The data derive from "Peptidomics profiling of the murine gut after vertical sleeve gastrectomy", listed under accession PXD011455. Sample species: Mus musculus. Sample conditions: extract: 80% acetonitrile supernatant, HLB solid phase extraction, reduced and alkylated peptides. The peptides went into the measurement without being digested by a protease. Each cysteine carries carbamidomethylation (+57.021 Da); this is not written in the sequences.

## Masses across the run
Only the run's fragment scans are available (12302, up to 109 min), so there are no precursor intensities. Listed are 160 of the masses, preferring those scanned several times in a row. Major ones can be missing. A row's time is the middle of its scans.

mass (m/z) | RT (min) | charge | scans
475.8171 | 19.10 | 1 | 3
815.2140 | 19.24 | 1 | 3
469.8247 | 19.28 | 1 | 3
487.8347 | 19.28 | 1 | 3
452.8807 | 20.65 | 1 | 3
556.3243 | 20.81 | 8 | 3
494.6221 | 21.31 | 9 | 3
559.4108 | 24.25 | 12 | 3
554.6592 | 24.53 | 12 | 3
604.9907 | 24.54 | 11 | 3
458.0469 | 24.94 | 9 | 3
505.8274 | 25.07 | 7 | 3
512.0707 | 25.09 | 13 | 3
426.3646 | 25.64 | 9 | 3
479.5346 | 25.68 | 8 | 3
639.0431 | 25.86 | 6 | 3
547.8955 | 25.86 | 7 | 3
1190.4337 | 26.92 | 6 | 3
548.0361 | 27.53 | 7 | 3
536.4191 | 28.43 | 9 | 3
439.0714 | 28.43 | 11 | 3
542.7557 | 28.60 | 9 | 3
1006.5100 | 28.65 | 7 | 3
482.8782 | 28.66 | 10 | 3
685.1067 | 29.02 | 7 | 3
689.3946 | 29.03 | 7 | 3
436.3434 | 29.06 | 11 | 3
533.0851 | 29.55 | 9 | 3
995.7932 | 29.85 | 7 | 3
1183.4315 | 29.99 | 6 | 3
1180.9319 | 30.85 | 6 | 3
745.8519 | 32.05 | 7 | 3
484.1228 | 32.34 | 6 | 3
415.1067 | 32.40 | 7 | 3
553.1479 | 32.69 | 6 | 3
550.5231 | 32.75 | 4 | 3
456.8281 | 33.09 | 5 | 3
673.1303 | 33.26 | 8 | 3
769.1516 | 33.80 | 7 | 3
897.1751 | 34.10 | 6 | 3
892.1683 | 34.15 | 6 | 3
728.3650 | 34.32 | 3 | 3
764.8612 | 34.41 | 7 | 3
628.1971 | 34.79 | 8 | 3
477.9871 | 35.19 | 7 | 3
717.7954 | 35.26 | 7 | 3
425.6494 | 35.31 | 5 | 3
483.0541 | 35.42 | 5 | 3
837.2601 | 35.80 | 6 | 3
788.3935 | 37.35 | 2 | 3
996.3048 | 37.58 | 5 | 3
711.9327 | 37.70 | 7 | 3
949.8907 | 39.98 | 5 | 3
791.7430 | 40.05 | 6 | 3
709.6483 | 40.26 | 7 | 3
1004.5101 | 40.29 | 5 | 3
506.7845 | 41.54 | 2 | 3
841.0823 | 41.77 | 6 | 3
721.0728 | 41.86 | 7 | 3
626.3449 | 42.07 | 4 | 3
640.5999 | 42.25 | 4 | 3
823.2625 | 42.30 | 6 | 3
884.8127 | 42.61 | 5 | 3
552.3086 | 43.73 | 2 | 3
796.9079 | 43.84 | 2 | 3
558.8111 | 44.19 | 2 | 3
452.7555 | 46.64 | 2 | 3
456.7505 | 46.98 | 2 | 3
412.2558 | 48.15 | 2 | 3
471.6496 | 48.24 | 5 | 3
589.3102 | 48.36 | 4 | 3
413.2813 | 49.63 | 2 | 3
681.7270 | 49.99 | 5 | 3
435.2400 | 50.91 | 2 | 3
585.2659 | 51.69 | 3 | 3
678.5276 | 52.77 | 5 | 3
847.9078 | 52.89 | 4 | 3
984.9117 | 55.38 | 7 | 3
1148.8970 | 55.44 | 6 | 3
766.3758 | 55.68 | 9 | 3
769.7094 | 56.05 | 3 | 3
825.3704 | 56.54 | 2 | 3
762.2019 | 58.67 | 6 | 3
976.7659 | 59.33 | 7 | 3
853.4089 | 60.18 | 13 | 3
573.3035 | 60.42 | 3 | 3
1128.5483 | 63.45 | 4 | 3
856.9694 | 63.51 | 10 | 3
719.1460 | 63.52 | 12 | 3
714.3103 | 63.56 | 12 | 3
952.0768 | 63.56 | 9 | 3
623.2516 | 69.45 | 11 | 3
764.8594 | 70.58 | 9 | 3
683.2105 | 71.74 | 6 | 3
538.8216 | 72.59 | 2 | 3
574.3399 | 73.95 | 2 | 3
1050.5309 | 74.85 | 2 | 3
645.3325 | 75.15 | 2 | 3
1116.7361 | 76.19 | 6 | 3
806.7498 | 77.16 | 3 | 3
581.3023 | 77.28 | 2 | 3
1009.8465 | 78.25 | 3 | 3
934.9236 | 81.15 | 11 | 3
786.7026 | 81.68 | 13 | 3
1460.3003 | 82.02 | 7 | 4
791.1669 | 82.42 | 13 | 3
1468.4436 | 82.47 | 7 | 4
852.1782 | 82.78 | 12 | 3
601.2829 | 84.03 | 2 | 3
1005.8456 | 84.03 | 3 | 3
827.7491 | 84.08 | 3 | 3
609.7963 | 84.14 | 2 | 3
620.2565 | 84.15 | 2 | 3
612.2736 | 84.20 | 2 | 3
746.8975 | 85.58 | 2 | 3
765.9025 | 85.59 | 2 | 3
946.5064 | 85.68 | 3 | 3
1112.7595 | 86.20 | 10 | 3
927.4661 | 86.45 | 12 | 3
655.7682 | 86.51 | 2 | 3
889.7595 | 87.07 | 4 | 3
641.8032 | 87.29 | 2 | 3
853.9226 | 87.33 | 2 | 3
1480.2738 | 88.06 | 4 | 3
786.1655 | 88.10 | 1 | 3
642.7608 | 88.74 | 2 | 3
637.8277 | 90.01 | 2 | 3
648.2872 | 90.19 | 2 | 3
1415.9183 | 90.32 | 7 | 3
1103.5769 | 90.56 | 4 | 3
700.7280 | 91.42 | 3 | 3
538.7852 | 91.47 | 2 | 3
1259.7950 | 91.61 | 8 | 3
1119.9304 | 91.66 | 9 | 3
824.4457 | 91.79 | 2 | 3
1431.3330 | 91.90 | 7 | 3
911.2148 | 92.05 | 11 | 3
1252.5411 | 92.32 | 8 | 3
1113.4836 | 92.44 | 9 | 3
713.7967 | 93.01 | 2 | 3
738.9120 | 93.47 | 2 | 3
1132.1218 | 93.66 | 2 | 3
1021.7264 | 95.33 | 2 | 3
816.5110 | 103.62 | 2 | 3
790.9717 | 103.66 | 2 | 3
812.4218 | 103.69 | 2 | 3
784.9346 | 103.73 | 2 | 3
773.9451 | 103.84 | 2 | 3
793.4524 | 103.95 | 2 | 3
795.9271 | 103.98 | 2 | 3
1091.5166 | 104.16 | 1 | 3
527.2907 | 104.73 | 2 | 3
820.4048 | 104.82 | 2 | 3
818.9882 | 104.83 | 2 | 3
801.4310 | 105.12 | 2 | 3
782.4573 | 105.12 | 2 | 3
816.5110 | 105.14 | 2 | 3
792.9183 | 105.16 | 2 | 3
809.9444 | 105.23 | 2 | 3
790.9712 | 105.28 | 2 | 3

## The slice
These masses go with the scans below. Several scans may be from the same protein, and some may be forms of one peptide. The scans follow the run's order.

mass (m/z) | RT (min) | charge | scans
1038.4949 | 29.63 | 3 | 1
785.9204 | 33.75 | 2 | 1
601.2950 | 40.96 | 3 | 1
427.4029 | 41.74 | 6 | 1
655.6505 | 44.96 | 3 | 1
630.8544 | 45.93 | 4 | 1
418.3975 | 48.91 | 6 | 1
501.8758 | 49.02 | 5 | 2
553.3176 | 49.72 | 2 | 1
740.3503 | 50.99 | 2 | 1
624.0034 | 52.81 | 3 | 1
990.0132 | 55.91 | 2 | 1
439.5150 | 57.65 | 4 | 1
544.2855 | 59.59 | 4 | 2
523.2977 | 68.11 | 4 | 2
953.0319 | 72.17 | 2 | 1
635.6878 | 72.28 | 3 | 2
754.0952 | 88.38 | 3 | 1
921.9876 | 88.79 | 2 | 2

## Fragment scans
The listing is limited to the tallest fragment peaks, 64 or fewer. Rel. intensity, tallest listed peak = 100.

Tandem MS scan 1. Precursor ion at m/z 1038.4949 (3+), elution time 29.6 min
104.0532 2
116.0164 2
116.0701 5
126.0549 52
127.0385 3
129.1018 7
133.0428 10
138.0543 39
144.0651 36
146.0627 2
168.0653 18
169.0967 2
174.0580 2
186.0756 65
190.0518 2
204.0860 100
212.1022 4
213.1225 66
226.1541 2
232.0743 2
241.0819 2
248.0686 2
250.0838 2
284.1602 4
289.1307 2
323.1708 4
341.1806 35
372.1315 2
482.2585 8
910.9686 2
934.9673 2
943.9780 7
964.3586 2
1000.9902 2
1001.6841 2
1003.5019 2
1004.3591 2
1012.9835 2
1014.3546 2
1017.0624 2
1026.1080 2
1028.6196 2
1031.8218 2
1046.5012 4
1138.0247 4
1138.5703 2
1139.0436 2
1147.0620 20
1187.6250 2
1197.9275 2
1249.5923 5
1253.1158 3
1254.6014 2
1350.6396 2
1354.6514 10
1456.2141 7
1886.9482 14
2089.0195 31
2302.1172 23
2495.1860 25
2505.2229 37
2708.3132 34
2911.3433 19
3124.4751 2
Proposed sequence: no confident match

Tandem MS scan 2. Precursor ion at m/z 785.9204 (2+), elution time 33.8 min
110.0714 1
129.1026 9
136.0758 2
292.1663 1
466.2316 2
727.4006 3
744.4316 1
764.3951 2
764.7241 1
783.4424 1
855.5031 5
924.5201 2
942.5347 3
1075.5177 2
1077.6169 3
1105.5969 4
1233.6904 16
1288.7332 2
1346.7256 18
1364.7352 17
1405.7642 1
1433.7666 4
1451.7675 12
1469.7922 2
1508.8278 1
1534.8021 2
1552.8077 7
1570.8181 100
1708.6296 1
Proposed sequence: [Acetyl]-SIRVTQKSYKMST
Estimated probability: 99%
Lower-ranked matches: -
Source protein: Keratin, type II cytoskeletal 8 (Krt8, P11679) (or a close relative)
What each peak is:
  136.0758 imm. Y
  466.2316 y4
  727.4006 b6
  855.5031 b7
  924.5201 b8-H2O
  942.5347 b8
  1105.5969 b9
  1233.6904 b10
  1346.7256 b11-H2O
  1364.7352 b11
  1451.7675 b12
  1570.8181 precursor

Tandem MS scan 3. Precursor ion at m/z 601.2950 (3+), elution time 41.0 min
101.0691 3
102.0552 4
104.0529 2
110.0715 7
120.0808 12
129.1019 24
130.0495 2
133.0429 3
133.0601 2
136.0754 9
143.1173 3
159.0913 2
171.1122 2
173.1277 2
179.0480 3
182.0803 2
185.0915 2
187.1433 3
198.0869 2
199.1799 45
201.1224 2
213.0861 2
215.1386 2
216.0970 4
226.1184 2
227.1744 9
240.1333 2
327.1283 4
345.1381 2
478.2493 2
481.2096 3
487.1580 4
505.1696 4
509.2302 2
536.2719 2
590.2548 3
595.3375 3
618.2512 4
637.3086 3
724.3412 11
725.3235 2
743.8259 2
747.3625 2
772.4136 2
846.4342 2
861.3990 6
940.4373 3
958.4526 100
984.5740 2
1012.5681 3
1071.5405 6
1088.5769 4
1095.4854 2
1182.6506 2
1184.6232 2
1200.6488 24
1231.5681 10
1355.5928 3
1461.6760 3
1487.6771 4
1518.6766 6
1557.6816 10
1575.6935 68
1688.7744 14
Proposed sequence: IIGGTECIPHSRPYMA
Estimated probability: 99%
Lower-ranked matches: -
Source protein: Chymase (Cma1, P21844)
What each peak is:
  102.0552 imm. E
  104.0529 imm. M
  110.0715 imm. H
  133.0429 imm. C(cam)
  136.0754 imm. Y
  143.1173 IG-CO internal
  171.1122 IG internal
  198.0869 GGT-H2O internal
  199.1799 a2
  216.0970 GGT internal
  227.1744 b2
  345.1381 GGTE internal
  478.2493 PHSR internal
  481.2096 y4
  536.2719 y9^2+
  637.3086 y5
  724.3412 y6
  861.3990 y7
  940.4373 y8-H2O
  958.4526 y8
  1071.5405 y9
  1231.5681 y10
  1518.6766 y13
  1557.6816 y14-H2O
  1575.6935 y14
  1688.7744 y15

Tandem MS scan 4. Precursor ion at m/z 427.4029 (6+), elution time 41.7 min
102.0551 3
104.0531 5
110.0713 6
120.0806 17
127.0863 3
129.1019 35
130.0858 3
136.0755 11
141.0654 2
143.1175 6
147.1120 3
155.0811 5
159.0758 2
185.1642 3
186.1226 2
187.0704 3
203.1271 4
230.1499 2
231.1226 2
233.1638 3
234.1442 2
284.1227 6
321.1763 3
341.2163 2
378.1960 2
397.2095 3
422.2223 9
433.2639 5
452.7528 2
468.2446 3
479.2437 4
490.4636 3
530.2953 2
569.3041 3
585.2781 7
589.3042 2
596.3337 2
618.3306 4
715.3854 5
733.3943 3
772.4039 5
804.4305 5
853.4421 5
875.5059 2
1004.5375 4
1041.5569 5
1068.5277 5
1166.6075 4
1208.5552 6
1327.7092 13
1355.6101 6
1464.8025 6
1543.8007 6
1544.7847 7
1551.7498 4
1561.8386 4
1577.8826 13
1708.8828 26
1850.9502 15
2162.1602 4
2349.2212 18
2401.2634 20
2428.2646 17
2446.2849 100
Proposed sequence: IYKKGDIVDIKGMGTVQKGM[Oxidation]PHK
Estimated probability: 55%
Lower-ranked matches: -
Source protein: Large ribosomal subunit protein eL21 (Rpl21, O09167), if the peptide is right
What each peak is:
  104.0531 imm. M
  110.0713 imm. H
  129.1019 y1-H2O
  130.0858 y1-NH3
  136.0755 imm. Y
  147.1120 y1
  203.1271 b3^2+
  585.2781 y5
  2428.2646 y22-H2O
  2446.2849 y22

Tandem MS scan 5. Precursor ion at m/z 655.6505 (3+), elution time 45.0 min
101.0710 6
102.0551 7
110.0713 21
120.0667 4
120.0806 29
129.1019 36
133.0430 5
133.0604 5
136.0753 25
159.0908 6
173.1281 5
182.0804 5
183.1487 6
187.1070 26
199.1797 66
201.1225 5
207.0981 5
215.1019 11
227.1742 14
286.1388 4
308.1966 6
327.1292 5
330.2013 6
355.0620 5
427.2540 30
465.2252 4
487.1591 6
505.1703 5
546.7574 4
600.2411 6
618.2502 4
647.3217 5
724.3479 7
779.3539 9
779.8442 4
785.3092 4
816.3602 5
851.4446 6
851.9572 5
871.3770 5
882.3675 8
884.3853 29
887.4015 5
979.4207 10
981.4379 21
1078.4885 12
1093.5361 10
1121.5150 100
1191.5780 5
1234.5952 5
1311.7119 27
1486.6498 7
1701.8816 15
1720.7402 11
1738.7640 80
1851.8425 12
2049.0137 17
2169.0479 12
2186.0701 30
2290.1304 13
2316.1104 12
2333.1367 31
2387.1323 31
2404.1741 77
Compared with scan 3, the neutral mass is about 163.07 Da heavier. The peaks in common include that scan's b2. Moved by the same mass: that scan's y6 to 887.4015 (y7 here), y8 to 1121.5150 (y9 here), y9 to 1234.5952 (y10 here), y14 to 1738.7640 (y15 here), y15 to 1851.8425 (y16 here).
Proposed sequence: IIGGTECIPHSRPYMAY
Estimated probability: 90%
Lower-ranked matches: -
Source protein: Chymase (Cma1, P21844)
What each peak is:
  102.0551 imm. E
  110.0713 imm. H
  133.0430 imm. C(cam)
  136.0753 imm. Y
  182.0804 y1
  199.1797 a2
  227.1742 b2
  887.4015 y7
  1121.5150 y9
  1234.5952 y10
  1720.7402 y15-H2O
  1738.7640 y15
  1851.8425 y16

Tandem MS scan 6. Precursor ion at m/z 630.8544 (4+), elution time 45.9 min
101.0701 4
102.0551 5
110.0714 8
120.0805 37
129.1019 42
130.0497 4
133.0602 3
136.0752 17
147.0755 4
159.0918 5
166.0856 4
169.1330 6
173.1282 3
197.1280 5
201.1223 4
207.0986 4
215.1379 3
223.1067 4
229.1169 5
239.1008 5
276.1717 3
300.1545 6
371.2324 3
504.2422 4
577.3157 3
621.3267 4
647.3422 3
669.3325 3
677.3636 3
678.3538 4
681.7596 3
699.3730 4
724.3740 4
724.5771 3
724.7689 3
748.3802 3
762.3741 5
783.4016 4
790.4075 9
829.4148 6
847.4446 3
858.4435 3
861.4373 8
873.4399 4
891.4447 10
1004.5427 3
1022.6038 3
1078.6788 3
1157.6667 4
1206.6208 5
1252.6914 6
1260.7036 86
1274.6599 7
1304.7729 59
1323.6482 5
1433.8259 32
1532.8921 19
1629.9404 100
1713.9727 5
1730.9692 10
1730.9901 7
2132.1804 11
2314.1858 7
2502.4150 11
Proposed sequence: [Acetyl]-AFKDTGKTPVEPEVAIHRIRIT
Estimated probability: 90%
Lower-ranked matches: -
Source protein: Small ribosomal subunit protein uS10 (Rps20, P60867)
What each peak is:
  102.0551 y1-H2O
  110.0714 imm. H
  120.0805 imm. F
  169.1330 PV-CO internal
  197.1280 PV internal
  201.1223 VE-CO internal
  215.1379 y2-H2O
  229.1169 VE internal
  276.1717 FK internal
  300.1545 EVA internal
  504.2422 b4
  790.4075 b7
  873.4399 b8-H2O
  891.4447 b8
  1078.6788 y9
  1260.7036 precursor^2+
  1304.7729 y11
  1433.8259 y12
  1532.8921 y13
  1629.9404 y14
  1713.9727 y15-NH3
  1730.9901 y15
  2132.1804 b19

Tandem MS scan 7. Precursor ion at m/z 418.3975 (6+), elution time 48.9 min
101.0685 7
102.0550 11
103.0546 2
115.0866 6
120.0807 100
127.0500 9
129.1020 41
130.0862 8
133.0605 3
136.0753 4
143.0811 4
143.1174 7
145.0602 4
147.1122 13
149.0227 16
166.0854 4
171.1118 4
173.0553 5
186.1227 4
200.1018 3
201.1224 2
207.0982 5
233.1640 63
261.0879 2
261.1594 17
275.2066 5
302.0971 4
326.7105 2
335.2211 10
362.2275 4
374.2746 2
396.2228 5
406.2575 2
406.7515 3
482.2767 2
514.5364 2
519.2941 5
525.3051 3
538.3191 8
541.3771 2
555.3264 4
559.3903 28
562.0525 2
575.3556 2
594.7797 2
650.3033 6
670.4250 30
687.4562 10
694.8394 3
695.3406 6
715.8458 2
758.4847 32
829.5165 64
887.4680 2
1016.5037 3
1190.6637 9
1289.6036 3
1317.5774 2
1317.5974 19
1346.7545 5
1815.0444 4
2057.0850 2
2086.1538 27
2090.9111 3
Proposed sequence: FLGDEETVRKAMEAVAAQGKVKK
Estimated probability: 90%
Lower-ranked matches: -
Source protein: Phosphoglycerate mutase 1 (Pgam1, Q9DBJ1)
What each peak is:
  102.0550 imm. E
  115.0866 AA-CO internal
  120.0807 imm. F
  129.1020 y1-H2O
  130.0862 y1-NH3
  143.0811 AA internal
  143.1174 LG-CO internal
  145.0602 GD-CO internal
  147.1122 y1
  171.1118 LG internal
  173.0553 GD internal
  186.1227 GK internal
  200.1018 AQ internal
  201.1224 TV internal
  233.1640 a2
  261.0879 ME internal
  261.1594 b2
  275.2066 y2
  302.0971 GDE internal
  374.2746 y3
  406.7515 y8-NH3^2+
  559.3903 y5
  670.4250 y6-NH3
  758.4847 y7
  829.5165 y8
  1815.0444 y17

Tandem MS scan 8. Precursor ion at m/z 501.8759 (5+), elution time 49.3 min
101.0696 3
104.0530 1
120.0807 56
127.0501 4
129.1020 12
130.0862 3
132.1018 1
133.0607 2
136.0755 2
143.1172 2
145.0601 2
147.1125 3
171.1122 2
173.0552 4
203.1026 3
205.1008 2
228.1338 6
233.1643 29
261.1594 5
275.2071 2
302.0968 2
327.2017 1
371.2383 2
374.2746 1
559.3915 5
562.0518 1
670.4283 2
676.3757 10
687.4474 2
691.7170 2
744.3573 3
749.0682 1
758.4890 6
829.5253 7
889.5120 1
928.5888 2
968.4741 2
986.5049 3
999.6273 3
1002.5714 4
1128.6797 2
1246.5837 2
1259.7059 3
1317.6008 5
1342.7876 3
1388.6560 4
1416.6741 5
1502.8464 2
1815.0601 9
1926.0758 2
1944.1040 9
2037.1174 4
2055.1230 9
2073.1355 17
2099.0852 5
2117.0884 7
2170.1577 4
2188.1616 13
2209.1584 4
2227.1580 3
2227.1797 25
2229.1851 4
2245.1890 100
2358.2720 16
The same neutral mass as scan 7, at another charge and at about the same time. The peaks in common include that scan's b2, y1, y2, y3, y5, y7, y8 and y17.
Proposed sequence: FLGDEETVRKAMEAVAAQGKVKK
Estimated probability: 99%
Lower-ranked matches: -
Source protein: Phosphoglycerate mutase 1 (Pgam1, Q9DBJ1)
What each peak is:
  101.0696 imm. Q
  104.0530 imm. M
  120.0807 imm. F
  129.1020 y1-H2O
  130.0862 y1-NH3
  143.1172 LG-CO internal
  145.0601 GD-CO internal
  147.1125 y1
  171.1122 LG internal
  173.0552 GD internal
  233.1643 a2
  261.1594 b2
  275.2071 y2
  302.0968 GDE internal
  371.2383 y7-NH3^2+
  374.2746 y3
  559.3915 y5
  670.4283 y6-NH3
  687.4474 y6
  691.7170 y19^3+
  749.0682 y21^3+
  758.4890 y7
  829.5253 y8
  928.5888 y9
  999.6273 y10
  1128.6797 y11
  1259.7059 y12
  1815.0601 y17
  1926.0758 y18-H2O
  1944.1040 y18
  2055.1230 y19-H2O
  2073.1355 y19
  2170.1577 y20-H2O
  2188.1616 y20
  2227.1797 y21-H2O
  2245.1890 y21
  2358.2720 y22

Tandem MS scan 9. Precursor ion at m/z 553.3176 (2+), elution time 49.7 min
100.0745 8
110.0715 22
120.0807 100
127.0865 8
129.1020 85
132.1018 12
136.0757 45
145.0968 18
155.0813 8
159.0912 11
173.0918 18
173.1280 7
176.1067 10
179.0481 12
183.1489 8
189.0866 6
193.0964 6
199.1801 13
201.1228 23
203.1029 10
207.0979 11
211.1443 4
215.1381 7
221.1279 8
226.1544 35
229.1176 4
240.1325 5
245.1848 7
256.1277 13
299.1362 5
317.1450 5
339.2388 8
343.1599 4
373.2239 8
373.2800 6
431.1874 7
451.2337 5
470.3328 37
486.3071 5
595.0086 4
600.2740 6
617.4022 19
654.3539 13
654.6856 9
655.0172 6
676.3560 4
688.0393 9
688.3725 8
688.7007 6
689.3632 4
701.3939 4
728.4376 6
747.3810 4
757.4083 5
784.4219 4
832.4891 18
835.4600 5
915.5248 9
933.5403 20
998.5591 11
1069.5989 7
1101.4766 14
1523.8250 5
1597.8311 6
Proposed sequence: ATTSQFPKLL
Estimated probability: 99%
Lower-ranked matches: -
Source protein: Lysosomal acid phosphatase (Acp2, P24638)
What each peak is:
  120.0807 imm. F
  132.1018 y1
  145.0968 a2
  155.0813 b2-H2O
  173.0918 b2
  245.1848 y2
  256.1277 b3-H2O
  299.1362 TSQ-H2O internal
  317.1450 TSQ internal
  339.2388 PKL internal
  343.1599 b4-H2O
  373.2239 FPK internal
  373.2800 y3
  470.3328 y4
  486.3071 FPKL internal
  617.4022 y5
  728.4376 y6-NH3
  832.4891 y7
  915.5248 y8-H2O
  933.5403 y8

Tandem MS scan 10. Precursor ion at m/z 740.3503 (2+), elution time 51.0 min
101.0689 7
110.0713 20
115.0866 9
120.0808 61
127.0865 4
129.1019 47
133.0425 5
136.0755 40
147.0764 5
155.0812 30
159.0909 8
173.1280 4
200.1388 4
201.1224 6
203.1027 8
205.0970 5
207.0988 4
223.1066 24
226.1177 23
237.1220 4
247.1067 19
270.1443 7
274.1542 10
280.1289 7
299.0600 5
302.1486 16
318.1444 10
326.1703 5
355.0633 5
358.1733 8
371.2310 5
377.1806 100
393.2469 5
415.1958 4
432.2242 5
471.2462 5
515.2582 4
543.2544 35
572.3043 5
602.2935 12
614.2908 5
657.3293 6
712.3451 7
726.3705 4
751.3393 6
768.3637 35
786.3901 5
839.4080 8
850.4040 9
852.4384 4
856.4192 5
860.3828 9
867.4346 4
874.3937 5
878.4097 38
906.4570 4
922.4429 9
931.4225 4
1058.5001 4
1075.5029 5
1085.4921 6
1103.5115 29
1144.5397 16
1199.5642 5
Proposed sequence: YTAPPYGQPQPGFG
Estimated probability: 90%
Lower-ranked matches: -
Source protein: Clathrin heavy chain 1 (Cltc, Q68FD5)
What each peak is:
  120.0808 imm. F
  127.0865 PG-CO internal
  136.0755 imm. Y
  155.0812 PG internal
  205.0970 y2-H2O
  223.1066 y2
  226.1177 QP internal
  237.1220 a2
  247.1067 b2-H2O
  270.1443 TAP internal
  280.1289 y3
  302.1486 PGF internal
  318.1444 b3-H2O
  358.1733 PPY internal
  377.1806 y4
  415.1958 b4-H2O
  543.2544 PPYGQ internal
  602.2935 y6
  850.4040 a8
  860.3828 b8-H2O
  878.4097 b8
  1085.4921 b10-H2O
  1103.5115 b10
  1144.5397 y11

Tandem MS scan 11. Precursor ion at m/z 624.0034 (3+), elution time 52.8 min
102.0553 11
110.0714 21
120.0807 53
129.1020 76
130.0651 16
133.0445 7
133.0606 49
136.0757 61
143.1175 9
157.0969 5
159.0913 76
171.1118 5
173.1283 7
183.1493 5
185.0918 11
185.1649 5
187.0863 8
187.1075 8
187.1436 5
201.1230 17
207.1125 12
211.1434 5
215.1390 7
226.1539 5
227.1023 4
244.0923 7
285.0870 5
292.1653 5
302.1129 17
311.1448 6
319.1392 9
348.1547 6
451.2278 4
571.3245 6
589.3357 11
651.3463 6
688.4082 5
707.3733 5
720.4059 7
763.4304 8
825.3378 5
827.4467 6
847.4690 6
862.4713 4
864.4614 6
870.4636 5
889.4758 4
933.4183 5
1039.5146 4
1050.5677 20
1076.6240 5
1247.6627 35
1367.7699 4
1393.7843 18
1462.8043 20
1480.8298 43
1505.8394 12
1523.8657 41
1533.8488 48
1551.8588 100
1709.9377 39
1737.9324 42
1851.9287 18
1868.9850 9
Proposed sequence: [Acetyl]-AAYKLVLIRHGESAWN
Estimated probability: 99%
Lower-ranked matches: -
Source protein: Phosphoglycerate mutase 1 (Pgam1, Q9DBJ1)
What each peak is:
  102.0553 imm. E
  110.0714 imm. H
  133.0606 y1
  136.0757 imm. Y
  157.0969 a2
  159.0913 imm. W
  185.0918 b2
  292.1653 YK internal
  302.1129 y2-NH3
  319.1392 y2
  348.1547 b3
  571.3245 b5-H2O
  589.3357 b5
  688.4082 b6
  870.4636 y15-NH3^2+
  1393.7843 b12
  1462.8043 b13-H2O
  1480.8298 b13
  1505.8394 y13-NH3
  1523.8657 a14
  1533.8488 b14-H2O
  1551.8588 b14
  1709.9377 a15
  1737.9324 b15

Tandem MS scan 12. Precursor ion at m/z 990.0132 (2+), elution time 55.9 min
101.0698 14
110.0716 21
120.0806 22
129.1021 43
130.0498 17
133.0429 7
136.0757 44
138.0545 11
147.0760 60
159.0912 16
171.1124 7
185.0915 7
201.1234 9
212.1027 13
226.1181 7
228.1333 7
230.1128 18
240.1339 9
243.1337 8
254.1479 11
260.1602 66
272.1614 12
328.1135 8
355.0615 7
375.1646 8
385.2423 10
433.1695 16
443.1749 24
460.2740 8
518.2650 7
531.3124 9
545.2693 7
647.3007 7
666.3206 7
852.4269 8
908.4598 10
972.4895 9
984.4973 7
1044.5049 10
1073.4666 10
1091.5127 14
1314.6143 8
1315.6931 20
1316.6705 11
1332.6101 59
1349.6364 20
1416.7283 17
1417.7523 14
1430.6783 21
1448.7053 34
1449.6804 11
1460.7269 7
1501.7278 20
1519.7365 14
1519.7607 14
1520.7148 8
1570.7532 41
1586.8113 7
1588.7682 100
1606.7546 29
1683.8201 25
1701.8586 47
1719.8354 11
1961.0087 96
Proposed sequence: QTYGLTGSQDRAAVASLLQ
Estimated probability: 99%
Lower-ranked matches: -
Source protein: Ubiquitin-like modifier-activating enzyme 1 (Uba1, Q02053)
What each peak is:
  101.0698 a1
  130.0498 y1-NH3
  136.0757 imm. Y
  147.0760 y1
  171.1124 GL internal
  201.1234 SL internal
  212.1027 b2-H2O
  230.1128 b2
  243.1337 y2-NH3
  254.1479 GLT-H2O internal
  260.1602 y2
  272.1614 GLT internal
  375.1646 b3-H2O
  385.2423 ASLL internal
  433.1695 b4-NH3
  460.2740 y4
  531.3124 y5
  545.2693 b5-H2O
  647.3007 b6-NH3
  666.3206 b13-H2O^2+
  908.4598 b18-NH3^2+
  1315.6931 y13
  1332.6101 b13-NH3
  1349.6364 b13
  1416.7283 y14
  1448.7053 b14
  1501.7278 b15-H2O
  1519.7607 b15
  1588.7682 b16-H2O
  1701.8586 b17-H2O

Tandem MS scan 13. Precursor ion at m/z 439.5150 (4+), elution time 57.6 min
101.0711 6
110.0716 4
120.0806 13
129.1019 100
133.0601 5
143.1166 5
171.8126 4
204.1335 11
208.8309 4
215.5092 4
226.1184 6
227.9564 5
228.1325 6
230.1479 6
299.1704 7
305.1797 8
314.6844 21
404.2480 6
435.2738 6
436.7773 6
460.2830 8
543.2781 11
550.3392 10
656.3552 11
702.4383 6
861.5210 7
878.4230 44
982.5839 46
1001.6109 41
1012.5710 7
Proposed sequence: IDKDAIVQAVKGLVTKG
Estimated probability: 90%
Lower-ranked matches: -
Source protein: Transketolase (Tkt, P40142)
What each peak is:
  101.0711 imm. Q
  204.1335 y2
  305.1797 y3
  404.2480 y4
  436.7773 y9^2+
  543.2781 b5
  550.3392 y11^2+
  656.3552 b6
  702.4383 y7
  982.5839 y10-H2O

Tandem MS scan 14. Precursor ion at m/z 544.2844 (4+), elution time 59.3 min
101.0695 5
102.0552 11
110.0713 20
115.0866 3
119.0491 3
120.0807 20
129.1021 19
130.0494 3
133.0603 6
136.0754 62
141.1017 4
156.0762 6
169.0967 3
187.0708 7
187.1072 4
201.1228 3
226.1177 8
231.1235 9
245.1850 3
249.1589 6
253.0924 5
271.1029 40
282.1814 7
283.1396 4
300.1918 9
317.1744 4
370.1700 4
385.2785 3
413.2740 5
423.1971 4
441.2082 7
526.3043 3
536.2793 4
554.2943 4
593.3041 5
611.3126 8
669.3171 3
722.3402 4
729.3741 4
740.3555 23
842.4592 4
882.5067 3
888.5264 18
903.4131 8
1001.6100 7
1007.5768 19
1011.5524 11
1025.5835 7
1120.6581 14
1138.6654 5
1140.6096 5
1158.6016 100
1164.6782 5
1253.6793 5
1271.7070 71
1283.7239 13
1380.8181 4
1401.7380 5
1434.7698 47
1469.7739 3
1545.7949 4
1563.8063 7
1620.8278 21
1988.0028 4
Proposed sequence: APQGSLGEYLFERLTLKHD
Estimated probability: 99%
Lower-ranked matches: -
Source protein: Ferritin light chain 1 (Ftl1, P29391)
What each peak is:
  101.0695 imm. Q
  102.0552 imm. E
  110.0713 imm. H
  120.0807 imm. F
  136.0754 imm. Y
  141.1017 a2
  169.0967 b2
  187.0708 GE internal
  201.1228 SL internal
  226.1177 PQ internal
  253.0924 y2-H2O
  271.1029 y2
  283.1396 PQG internal
  370.1700 PQGS internal
  423.1971 b5-H2O
  441.2082 b5
  536.2793 b6-H2O
  554.2943 b6
  593.3041 b7-H2O
  611.3126 b7
  722.3402 b8-H2O
  740.3555 b8
  882.5067 y7
  903.4131 b9
  1011.5524 y8
  1140.6096 y9-H2O
  1271.7070 y10
  1434.7698 y11
  1545.7949 y12-H2O
  1563.8063 y12
  1620.8278 y13
  1988.0028 y17-H2O

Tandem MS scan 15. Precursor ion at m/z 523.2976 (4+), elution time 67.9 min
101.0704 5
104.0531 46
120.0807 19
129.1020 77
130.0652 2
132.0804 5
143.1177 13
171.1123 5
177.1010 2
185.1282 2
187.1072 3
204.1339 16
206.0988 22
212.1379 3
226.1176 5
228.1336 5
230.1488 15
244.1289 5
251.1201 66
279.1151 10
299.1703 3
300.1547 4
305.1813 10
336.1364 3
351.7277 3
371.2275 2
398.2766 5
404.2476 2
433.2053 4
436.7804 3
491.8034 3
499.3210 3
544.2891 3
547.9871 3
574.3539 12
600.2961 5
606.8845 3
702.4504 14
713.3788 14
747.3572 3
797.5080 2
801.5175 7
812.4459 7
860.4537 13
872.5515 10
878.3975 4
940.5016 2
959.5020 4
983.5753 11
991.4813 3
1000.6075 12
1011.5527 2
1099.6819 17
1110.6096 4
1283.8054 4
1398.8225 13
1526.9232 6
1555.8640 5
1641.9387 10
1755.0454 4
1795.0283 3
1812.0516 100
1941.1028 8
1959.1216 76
Relative to scan 13, the neutral mass is about 335.13 Da heavier. The peaks in common include that scan's y2, y3, y4, y7 and y9^2+. Shifted by that mass: that scan's b5 to 878.3975 (b8 here), b6 to 991.4813 (b9 here).
Proposed sequence: MFGIDKDAIVQAVKGLVTKG
Estimated probability: 99%
Lower-ranked matches: -
Source protein: Transketolase (Tkt, P40142)
What each peak is:
  101.0704 imm. Q
  104.0531 imm. M
  120.0807 imm. F
  143.1177 GI-CO internal
  171.1123 GI internal
  185.1282 AI internal
  187.1072 y2-NH3
  204.1339 y2
  212.1379 TK-H2O internal
  228.1336 VQ internal
  230.1488 TK internal
  244.1289 DK internal
  251.1201 a2
  279.1151 b2
  299.1703 VQA internal
  300.1547 DAI internal
  305.1813 y3
  336.1364 b3
  351.7277 y7^2+
  371.2275 GLVT internal
  398.2766 VKGL internal
  404.2476 y4
  433.2053 FGID internal
  436.7804 y9^2+
  491.8034 y10-H2O^2+
  499.3210 y5-H2O
  547.9871 y16^3+
  574.3539 y6
  606.8845 y12^2+
  702.4504 y7
  801.5175 y8
  872.5515 y9
  878.3975 b8
  983.5753 y10-NH3
  991.4813 b9
  1000.6075 y10
  1099.6819 y11
  1283.8054 y13
  1398.8225 y14
  1526.9232 y15
  1641.9387 y16
  1755.0454 y17
  1795.0283 y18-NH3
  1812.0516 y18
  1941.1028 y19-H2O
  1959.1216 y19

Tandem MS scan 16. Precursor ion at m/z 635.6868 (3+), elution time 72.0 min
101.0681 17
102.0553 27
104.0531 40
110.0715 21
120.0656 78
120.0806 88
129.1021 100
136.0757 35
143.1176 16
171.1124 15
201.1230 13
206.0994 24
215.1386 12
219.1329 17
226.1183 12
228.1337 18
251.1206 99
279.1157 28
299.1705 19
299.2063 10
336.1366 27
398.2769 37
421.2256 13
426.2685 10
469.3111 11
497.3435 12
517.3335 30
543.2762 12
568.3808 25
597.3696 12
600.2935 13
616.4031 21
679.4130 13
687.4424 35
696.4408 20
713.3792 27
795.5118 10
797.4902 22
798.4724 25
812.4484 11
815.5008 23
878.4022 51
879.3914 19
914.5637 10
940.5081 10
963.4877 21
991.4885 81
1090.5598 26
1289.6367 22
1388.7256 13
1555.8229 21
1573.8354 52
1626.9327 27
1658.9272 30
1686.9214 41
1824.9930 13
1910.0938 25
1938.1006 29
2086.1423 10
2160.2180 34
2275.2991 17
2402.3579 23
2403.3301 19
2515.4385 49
Against scan 15, the neutral mass is about 185.12 Da lighter. Shared peaks include scan 15's b2, b3, b8 and b9. Moved by the same mass: that scan's y7 to 517.3335 (y5 here), y8 to 616.4031 (y6 here), y9 to 687.4424 (y7 here), y10 to 815.5008 (y8 here), y11 to 914.5637 (y9 here).
Proposed sequence: MFGIDKDAIVQAVKGLVT
Estimated probability: 99%
Lower-ranked matches: -
Source protein: Transketolase (Tkt, P40142)
What each peak is:
  102.0553 y1-H2O
  104.0531 imm. M
  120.0656 y1
  120.0806 imm. F
  143.1176 GI-CO internal
  171.1124 GI internal
  201.1230 y2-H2O
  219.1329 y2
  228.1337 VQ internal
  251.1206 a2
  279.1157 b2
  299.1705 VQA internal
  299.2063 AVK internal
  336.1366 b3
  398.2769 VKGL internal
  517.3335 y5
  616.4031 y6
  687.4424 y7
  797.4902 y8-H2O
  798.4724 y8-NH3
  815.5008 y8
  878.4022 b8
  914.5637 y9
  991.4885 b9
  1090.5598 b10
  1289.6367 b12
  1388.7256 b13
  1555.8229 b15-H2O
  1573.8354 b15
  1626.9327 y16
  1658.9272 a16
  1686.9214 b16

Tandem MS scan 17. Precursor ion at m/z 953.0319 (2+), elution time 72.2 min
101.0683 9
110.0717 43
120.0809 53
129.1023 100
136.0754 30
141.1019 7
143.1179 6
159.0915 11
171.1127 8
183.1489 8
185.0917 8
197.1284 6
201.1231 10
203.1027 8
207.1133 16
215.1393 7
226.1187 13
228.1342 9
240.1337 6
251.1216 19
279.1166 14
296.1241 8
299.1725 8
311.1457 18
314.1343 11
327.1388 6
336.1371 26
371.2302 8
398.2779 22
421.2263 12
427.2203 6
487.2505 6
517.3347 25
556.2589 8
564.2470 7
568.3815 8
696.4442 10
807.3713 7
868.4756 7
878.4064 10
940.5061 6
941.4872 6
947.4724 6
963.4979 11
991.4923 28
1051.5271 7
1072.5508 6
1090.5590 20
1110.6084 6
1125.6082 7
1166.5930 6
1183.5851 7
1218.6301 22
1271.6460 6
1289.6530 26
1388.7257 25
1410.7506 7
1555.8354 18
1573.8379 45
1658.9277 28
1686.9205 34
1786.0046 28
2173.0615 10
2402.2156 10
Same neutral mass as scan 16, at another charge and at about the same time. Shared peaks include that scan's b8, b9, b10, b12, b13, b15, b16 and y5.
Proposed sequence: MFGIDKDAIVQAVKGLVT
Estimated probability: 99%
Lower-ranked matches: -
Source protein: Transketolase (Tkt, P40142)
What each peak is:
  120.0809 imm. F
  143.1179 GI-CO internal
  171.1127 GI internal
  201.1231 y2-H2O
  228.1342 VQ internal
  251.1216 a2
  279.1166 b2
  299.1725 VQA internal
  336.1371 b3
  371.2302 y4-H2O
  398.2779 VKGL internal
  517.3347 y5
  564.2470 b5
  807.3713 b7
  878.4064 b8
  963.4979 a9
  991.4923 b9
  1072.5508 b10-H2O
  1090.5590 b10
  1218.6301 b11
  1271.6460 b12-H2O
  1289.6530 b12
  1388.7257 b13
  1555.8354 b15-H2O
  1573.8379 b15
  1658.9277 a16
  1686.9205 b16
  1786.0046 b17

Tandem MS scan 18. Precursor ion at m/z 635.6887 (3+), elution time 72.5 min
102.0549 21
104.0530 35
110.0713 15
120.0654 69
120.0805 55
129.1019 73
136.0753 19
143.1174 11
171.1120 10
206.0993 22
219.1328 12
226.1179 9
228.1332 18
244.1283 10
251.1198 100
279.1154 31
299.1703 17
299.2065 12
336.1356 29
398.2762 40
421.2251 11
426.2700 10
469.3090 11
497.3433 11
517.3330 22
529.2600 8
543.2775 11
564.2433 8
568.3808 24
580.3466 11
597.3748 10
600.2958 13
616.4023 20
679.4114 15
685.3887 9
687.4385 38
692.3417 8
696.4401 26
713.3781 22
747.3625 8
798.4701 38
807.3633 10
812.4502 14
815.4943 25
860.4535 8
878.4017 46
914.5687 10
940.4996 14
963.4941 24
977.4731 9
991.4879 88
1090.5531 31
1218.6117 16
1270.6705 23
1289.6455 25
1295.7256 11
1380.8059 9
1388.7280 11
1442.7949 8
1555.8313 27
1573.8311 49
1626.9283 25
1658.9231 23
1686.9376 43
The same neutral mass as scan 17, in a different charge state and at about the same time. Shared peaks include scan 17's b9, b10, b11, b12, b13, b15, b16 and y5.
Proposed sequence: MFGIDKDAIVQAVKGLVT
Estimated probability: 99%
Lower-ranked matches: -
Source protein: Transketolase (Tkt, P40142)
What each peak is:
  102.0549 y1-H2O
  104.0530 imm. M
  120.0654 y1
  120.0805 imm. F
  143.1174 GI-CO internal
  171.1120 GI internal
  219.1328 y2
  228.1332 VQ internal
  244.1283 DK internal
  251.1198 a2
  279.1154 b2
  299.1703 VQA internal
  299.2065 AVK internal
  336.1356 b3
  398.2762 VKGL internal
  517.3330 y5
  564.2433 b5
  616.4023 y6
  687.4385 y7
  692.3417 b6
  798.4701 y8-NH3
  807.3633 b7
  815.4943 y8
  878.4017 b8
  914.5687 y9
  963.4941 a9
  991.4879 b9
  1090.5531 b10
  1218.6117 b11
  1289.6455 b12
  1388.7280 b13
  1555.8313 b15-H2O
  1573.8311 b15
  1626.9283 y16
  1658.9231 a16
  1686.9376 b16

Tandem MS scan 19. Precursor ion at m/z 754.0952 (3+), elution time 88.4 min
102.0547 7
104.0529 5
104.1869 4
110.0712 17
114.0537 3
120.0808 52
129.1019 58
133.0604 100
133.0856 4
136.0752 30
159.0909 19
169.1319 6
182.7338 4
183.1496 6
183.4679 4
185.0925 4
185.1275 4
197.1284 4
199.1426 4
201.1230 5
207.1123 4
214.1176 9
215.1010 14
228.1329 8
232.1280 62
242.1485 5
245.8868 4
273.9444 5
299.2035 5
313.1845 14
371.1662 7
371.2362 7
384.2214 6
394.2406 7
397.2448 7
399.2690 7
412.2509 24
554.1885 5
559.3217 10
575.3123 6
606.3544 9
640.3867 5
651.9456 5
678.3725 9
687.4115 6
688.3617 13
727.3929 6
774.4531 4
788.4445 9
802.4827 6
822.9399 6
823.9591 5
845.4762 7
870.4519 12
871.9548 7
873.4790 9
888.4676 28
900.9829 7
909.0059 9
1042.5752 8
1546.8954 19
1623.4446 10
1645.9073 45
Proposed sequence: [Acetyl]-AAKVFESIGKFGLALAVAGGVVN
Estimated probability: 90%
Lower-ranked matches: -
Source protein: Prohibitin 1 (Phb1, P67778)
What each peak is:
  102.0547 imm. E
  114.0537 b1
  120.0808 imm. F
  133.0604 y1
  185.0925 b2
  185.1275 LA internal
  199.1426 VV internal
  201.1230 SI internal
  214.1176 y2-H2O
  215.1010 y2-NH3
  228.1329 VAG internal
  232.1280 y2
  242.1485 GLA internal
  299.2035 AKV internal
  313.1845 b3
  394.2406 b4-H2O
  412.2509 b4
  559.3217 b5
  678.3725 y15-NH3^2+
  688.3617 b6
  870.4519 b8-H2O
  888.4676 b8
  1645.9073 b16

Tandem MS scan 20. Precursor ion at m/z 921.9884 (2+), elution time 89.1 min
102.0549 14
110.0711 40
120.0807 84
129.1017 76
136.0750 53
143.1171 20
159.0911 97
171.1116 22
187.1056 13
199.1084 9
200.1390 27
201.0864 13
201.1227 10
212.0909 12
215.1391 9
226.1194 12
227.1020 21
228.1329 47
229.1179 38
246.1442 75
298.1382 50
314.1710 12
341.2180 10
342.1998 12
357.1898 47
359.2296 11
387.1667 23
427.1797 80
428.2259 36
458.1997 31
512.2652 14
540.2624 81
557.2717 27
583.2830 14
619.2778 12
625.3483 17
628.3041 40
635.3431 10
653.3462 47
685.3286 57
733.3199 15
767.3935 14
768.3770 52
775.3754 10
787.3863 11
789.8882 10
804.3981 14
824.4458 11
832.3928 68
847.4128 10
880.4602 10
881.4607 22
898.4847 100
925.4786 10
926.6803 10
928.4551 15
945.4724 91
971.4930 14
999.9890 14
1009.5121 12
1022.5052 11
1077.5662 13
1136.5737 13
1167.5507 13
Proposed sequence: AVWAEAGFLPEAELLNL
Estimated probability: 99%
Lower-ranked matches: -
Source protein: Transketolase (Tkt, P40142)
What each peak is:
  102.0549 imm. E
  120.0807 imm. F
  143.1171 a2
  159.0911 imm. W
  171.1116 b2
  199.1084 PE-CO internal
  201.0864 AE internal
  227.1020 PE internal
  228.1329 y2-H2O
  229.1179 y2-NH3
  246.1442 y2
  298.1382 PEA internal
  314.1710 AEL internal
  341.2180 y3-H2O
  342.1998 y3-NH3
  357.1898 b3
  359.2296 y3
  387.1667 WAE internal
  427.1797 PEAE internal
  428.2259 b4
  458.1997 WAEA internal
  540.2624 PEAEL internal
  557.2717 b5
  628.3041 b6
  653.3462 PEAELL internal
  685.3286 b7
  804.3981 a8
  832.3928 b8
  880.4602 y8-H2O
  881.4607 y8-NH3
  898.4847 y8
  945.4724 b9

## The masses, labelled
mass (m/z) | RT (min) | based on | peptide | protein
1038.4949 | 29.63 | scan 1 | unassigned | -
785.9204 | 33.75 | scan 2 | [Acetyl]-SIRVTQKSYKMST | Krt8 (or a close relative)
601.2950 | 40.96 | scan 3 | IIGGTECIPHSRPYMA | Cma1
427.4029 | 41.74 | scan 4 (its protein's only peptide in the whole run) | IYKKGDIVDIKGMGTVQKGM[Oxidation]PHK (uncertain) | Rpl21, if the peptide is right (rests on one peptide)
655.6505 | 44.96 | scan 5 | IIGGTECIPHSRPYMAY | Cma1
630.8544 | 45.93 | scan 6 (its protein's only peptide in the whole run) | [Acetyl]-AFKDTGKTPVEPEVAIHRIRIT | Rps20 (rests on one peptide)
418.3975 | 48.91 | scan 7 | FLGDEETVRKAMEAVAAQGKVKK | Pgam1
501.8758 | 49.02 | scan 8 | FLGDEETVRKAMEAVAAQGKVKK | Pgam1
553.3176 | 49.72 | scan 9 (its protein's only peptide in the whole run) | ATTSQFPKLL | Acp2 (rests on one peptide)
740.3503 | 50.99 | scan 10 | YTAPPYGQPQPGFG | Cltc
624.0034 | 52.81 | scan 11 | [Acetyl]-AAYKLVLIRHGESAWN | Pgam1
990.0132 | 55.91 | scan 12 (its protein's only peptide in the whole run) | QTYGLTGSQDRAAVASLLQ | Uba1 (rests on one peptide)
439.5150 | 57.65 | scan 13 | IDKDAIVQAVKGLVTKG | Tkt
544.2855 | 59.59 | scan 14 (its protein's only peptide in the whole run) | APQGSLGEYLFERLTLKHD | Ftl1 (rests on one peptide)
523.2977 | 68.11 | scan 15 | MFGIDKDAIVQAVKGLVTKG | Tkt
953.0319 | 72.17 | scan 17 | MFGIDKDAIVQAVKGLVT | Tkt
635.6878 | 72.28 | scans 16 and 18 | MFGIDKDAIVQAVKGLVT | Tkt
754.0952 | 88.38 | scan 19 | [Acetyl]-AAKVFESIGKFGLALAVAGGVVN | Phb1
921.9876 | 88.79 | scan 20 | AVWAEAGFLPEAELLNL | Tkt

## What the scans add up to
- Scans 3 and 5: 2 peptides of Chymase (Cma1, P21844). These scans cover residues 22-38 of its 247 residues.
- Scans 7, 8 and 11: 2 peptides of Phosphoglycerate mutase 1 (Pgam1, Q9DBJ1). These scans cover residues 2-17 and 232-254 of its 254 residues.
- Scans 13, 15, 16, 17, 18 and 20: 4 peptides of Transketolase (Tkt, P40142). These scans cover residues 84-100 and 604-623 of its 623 residues.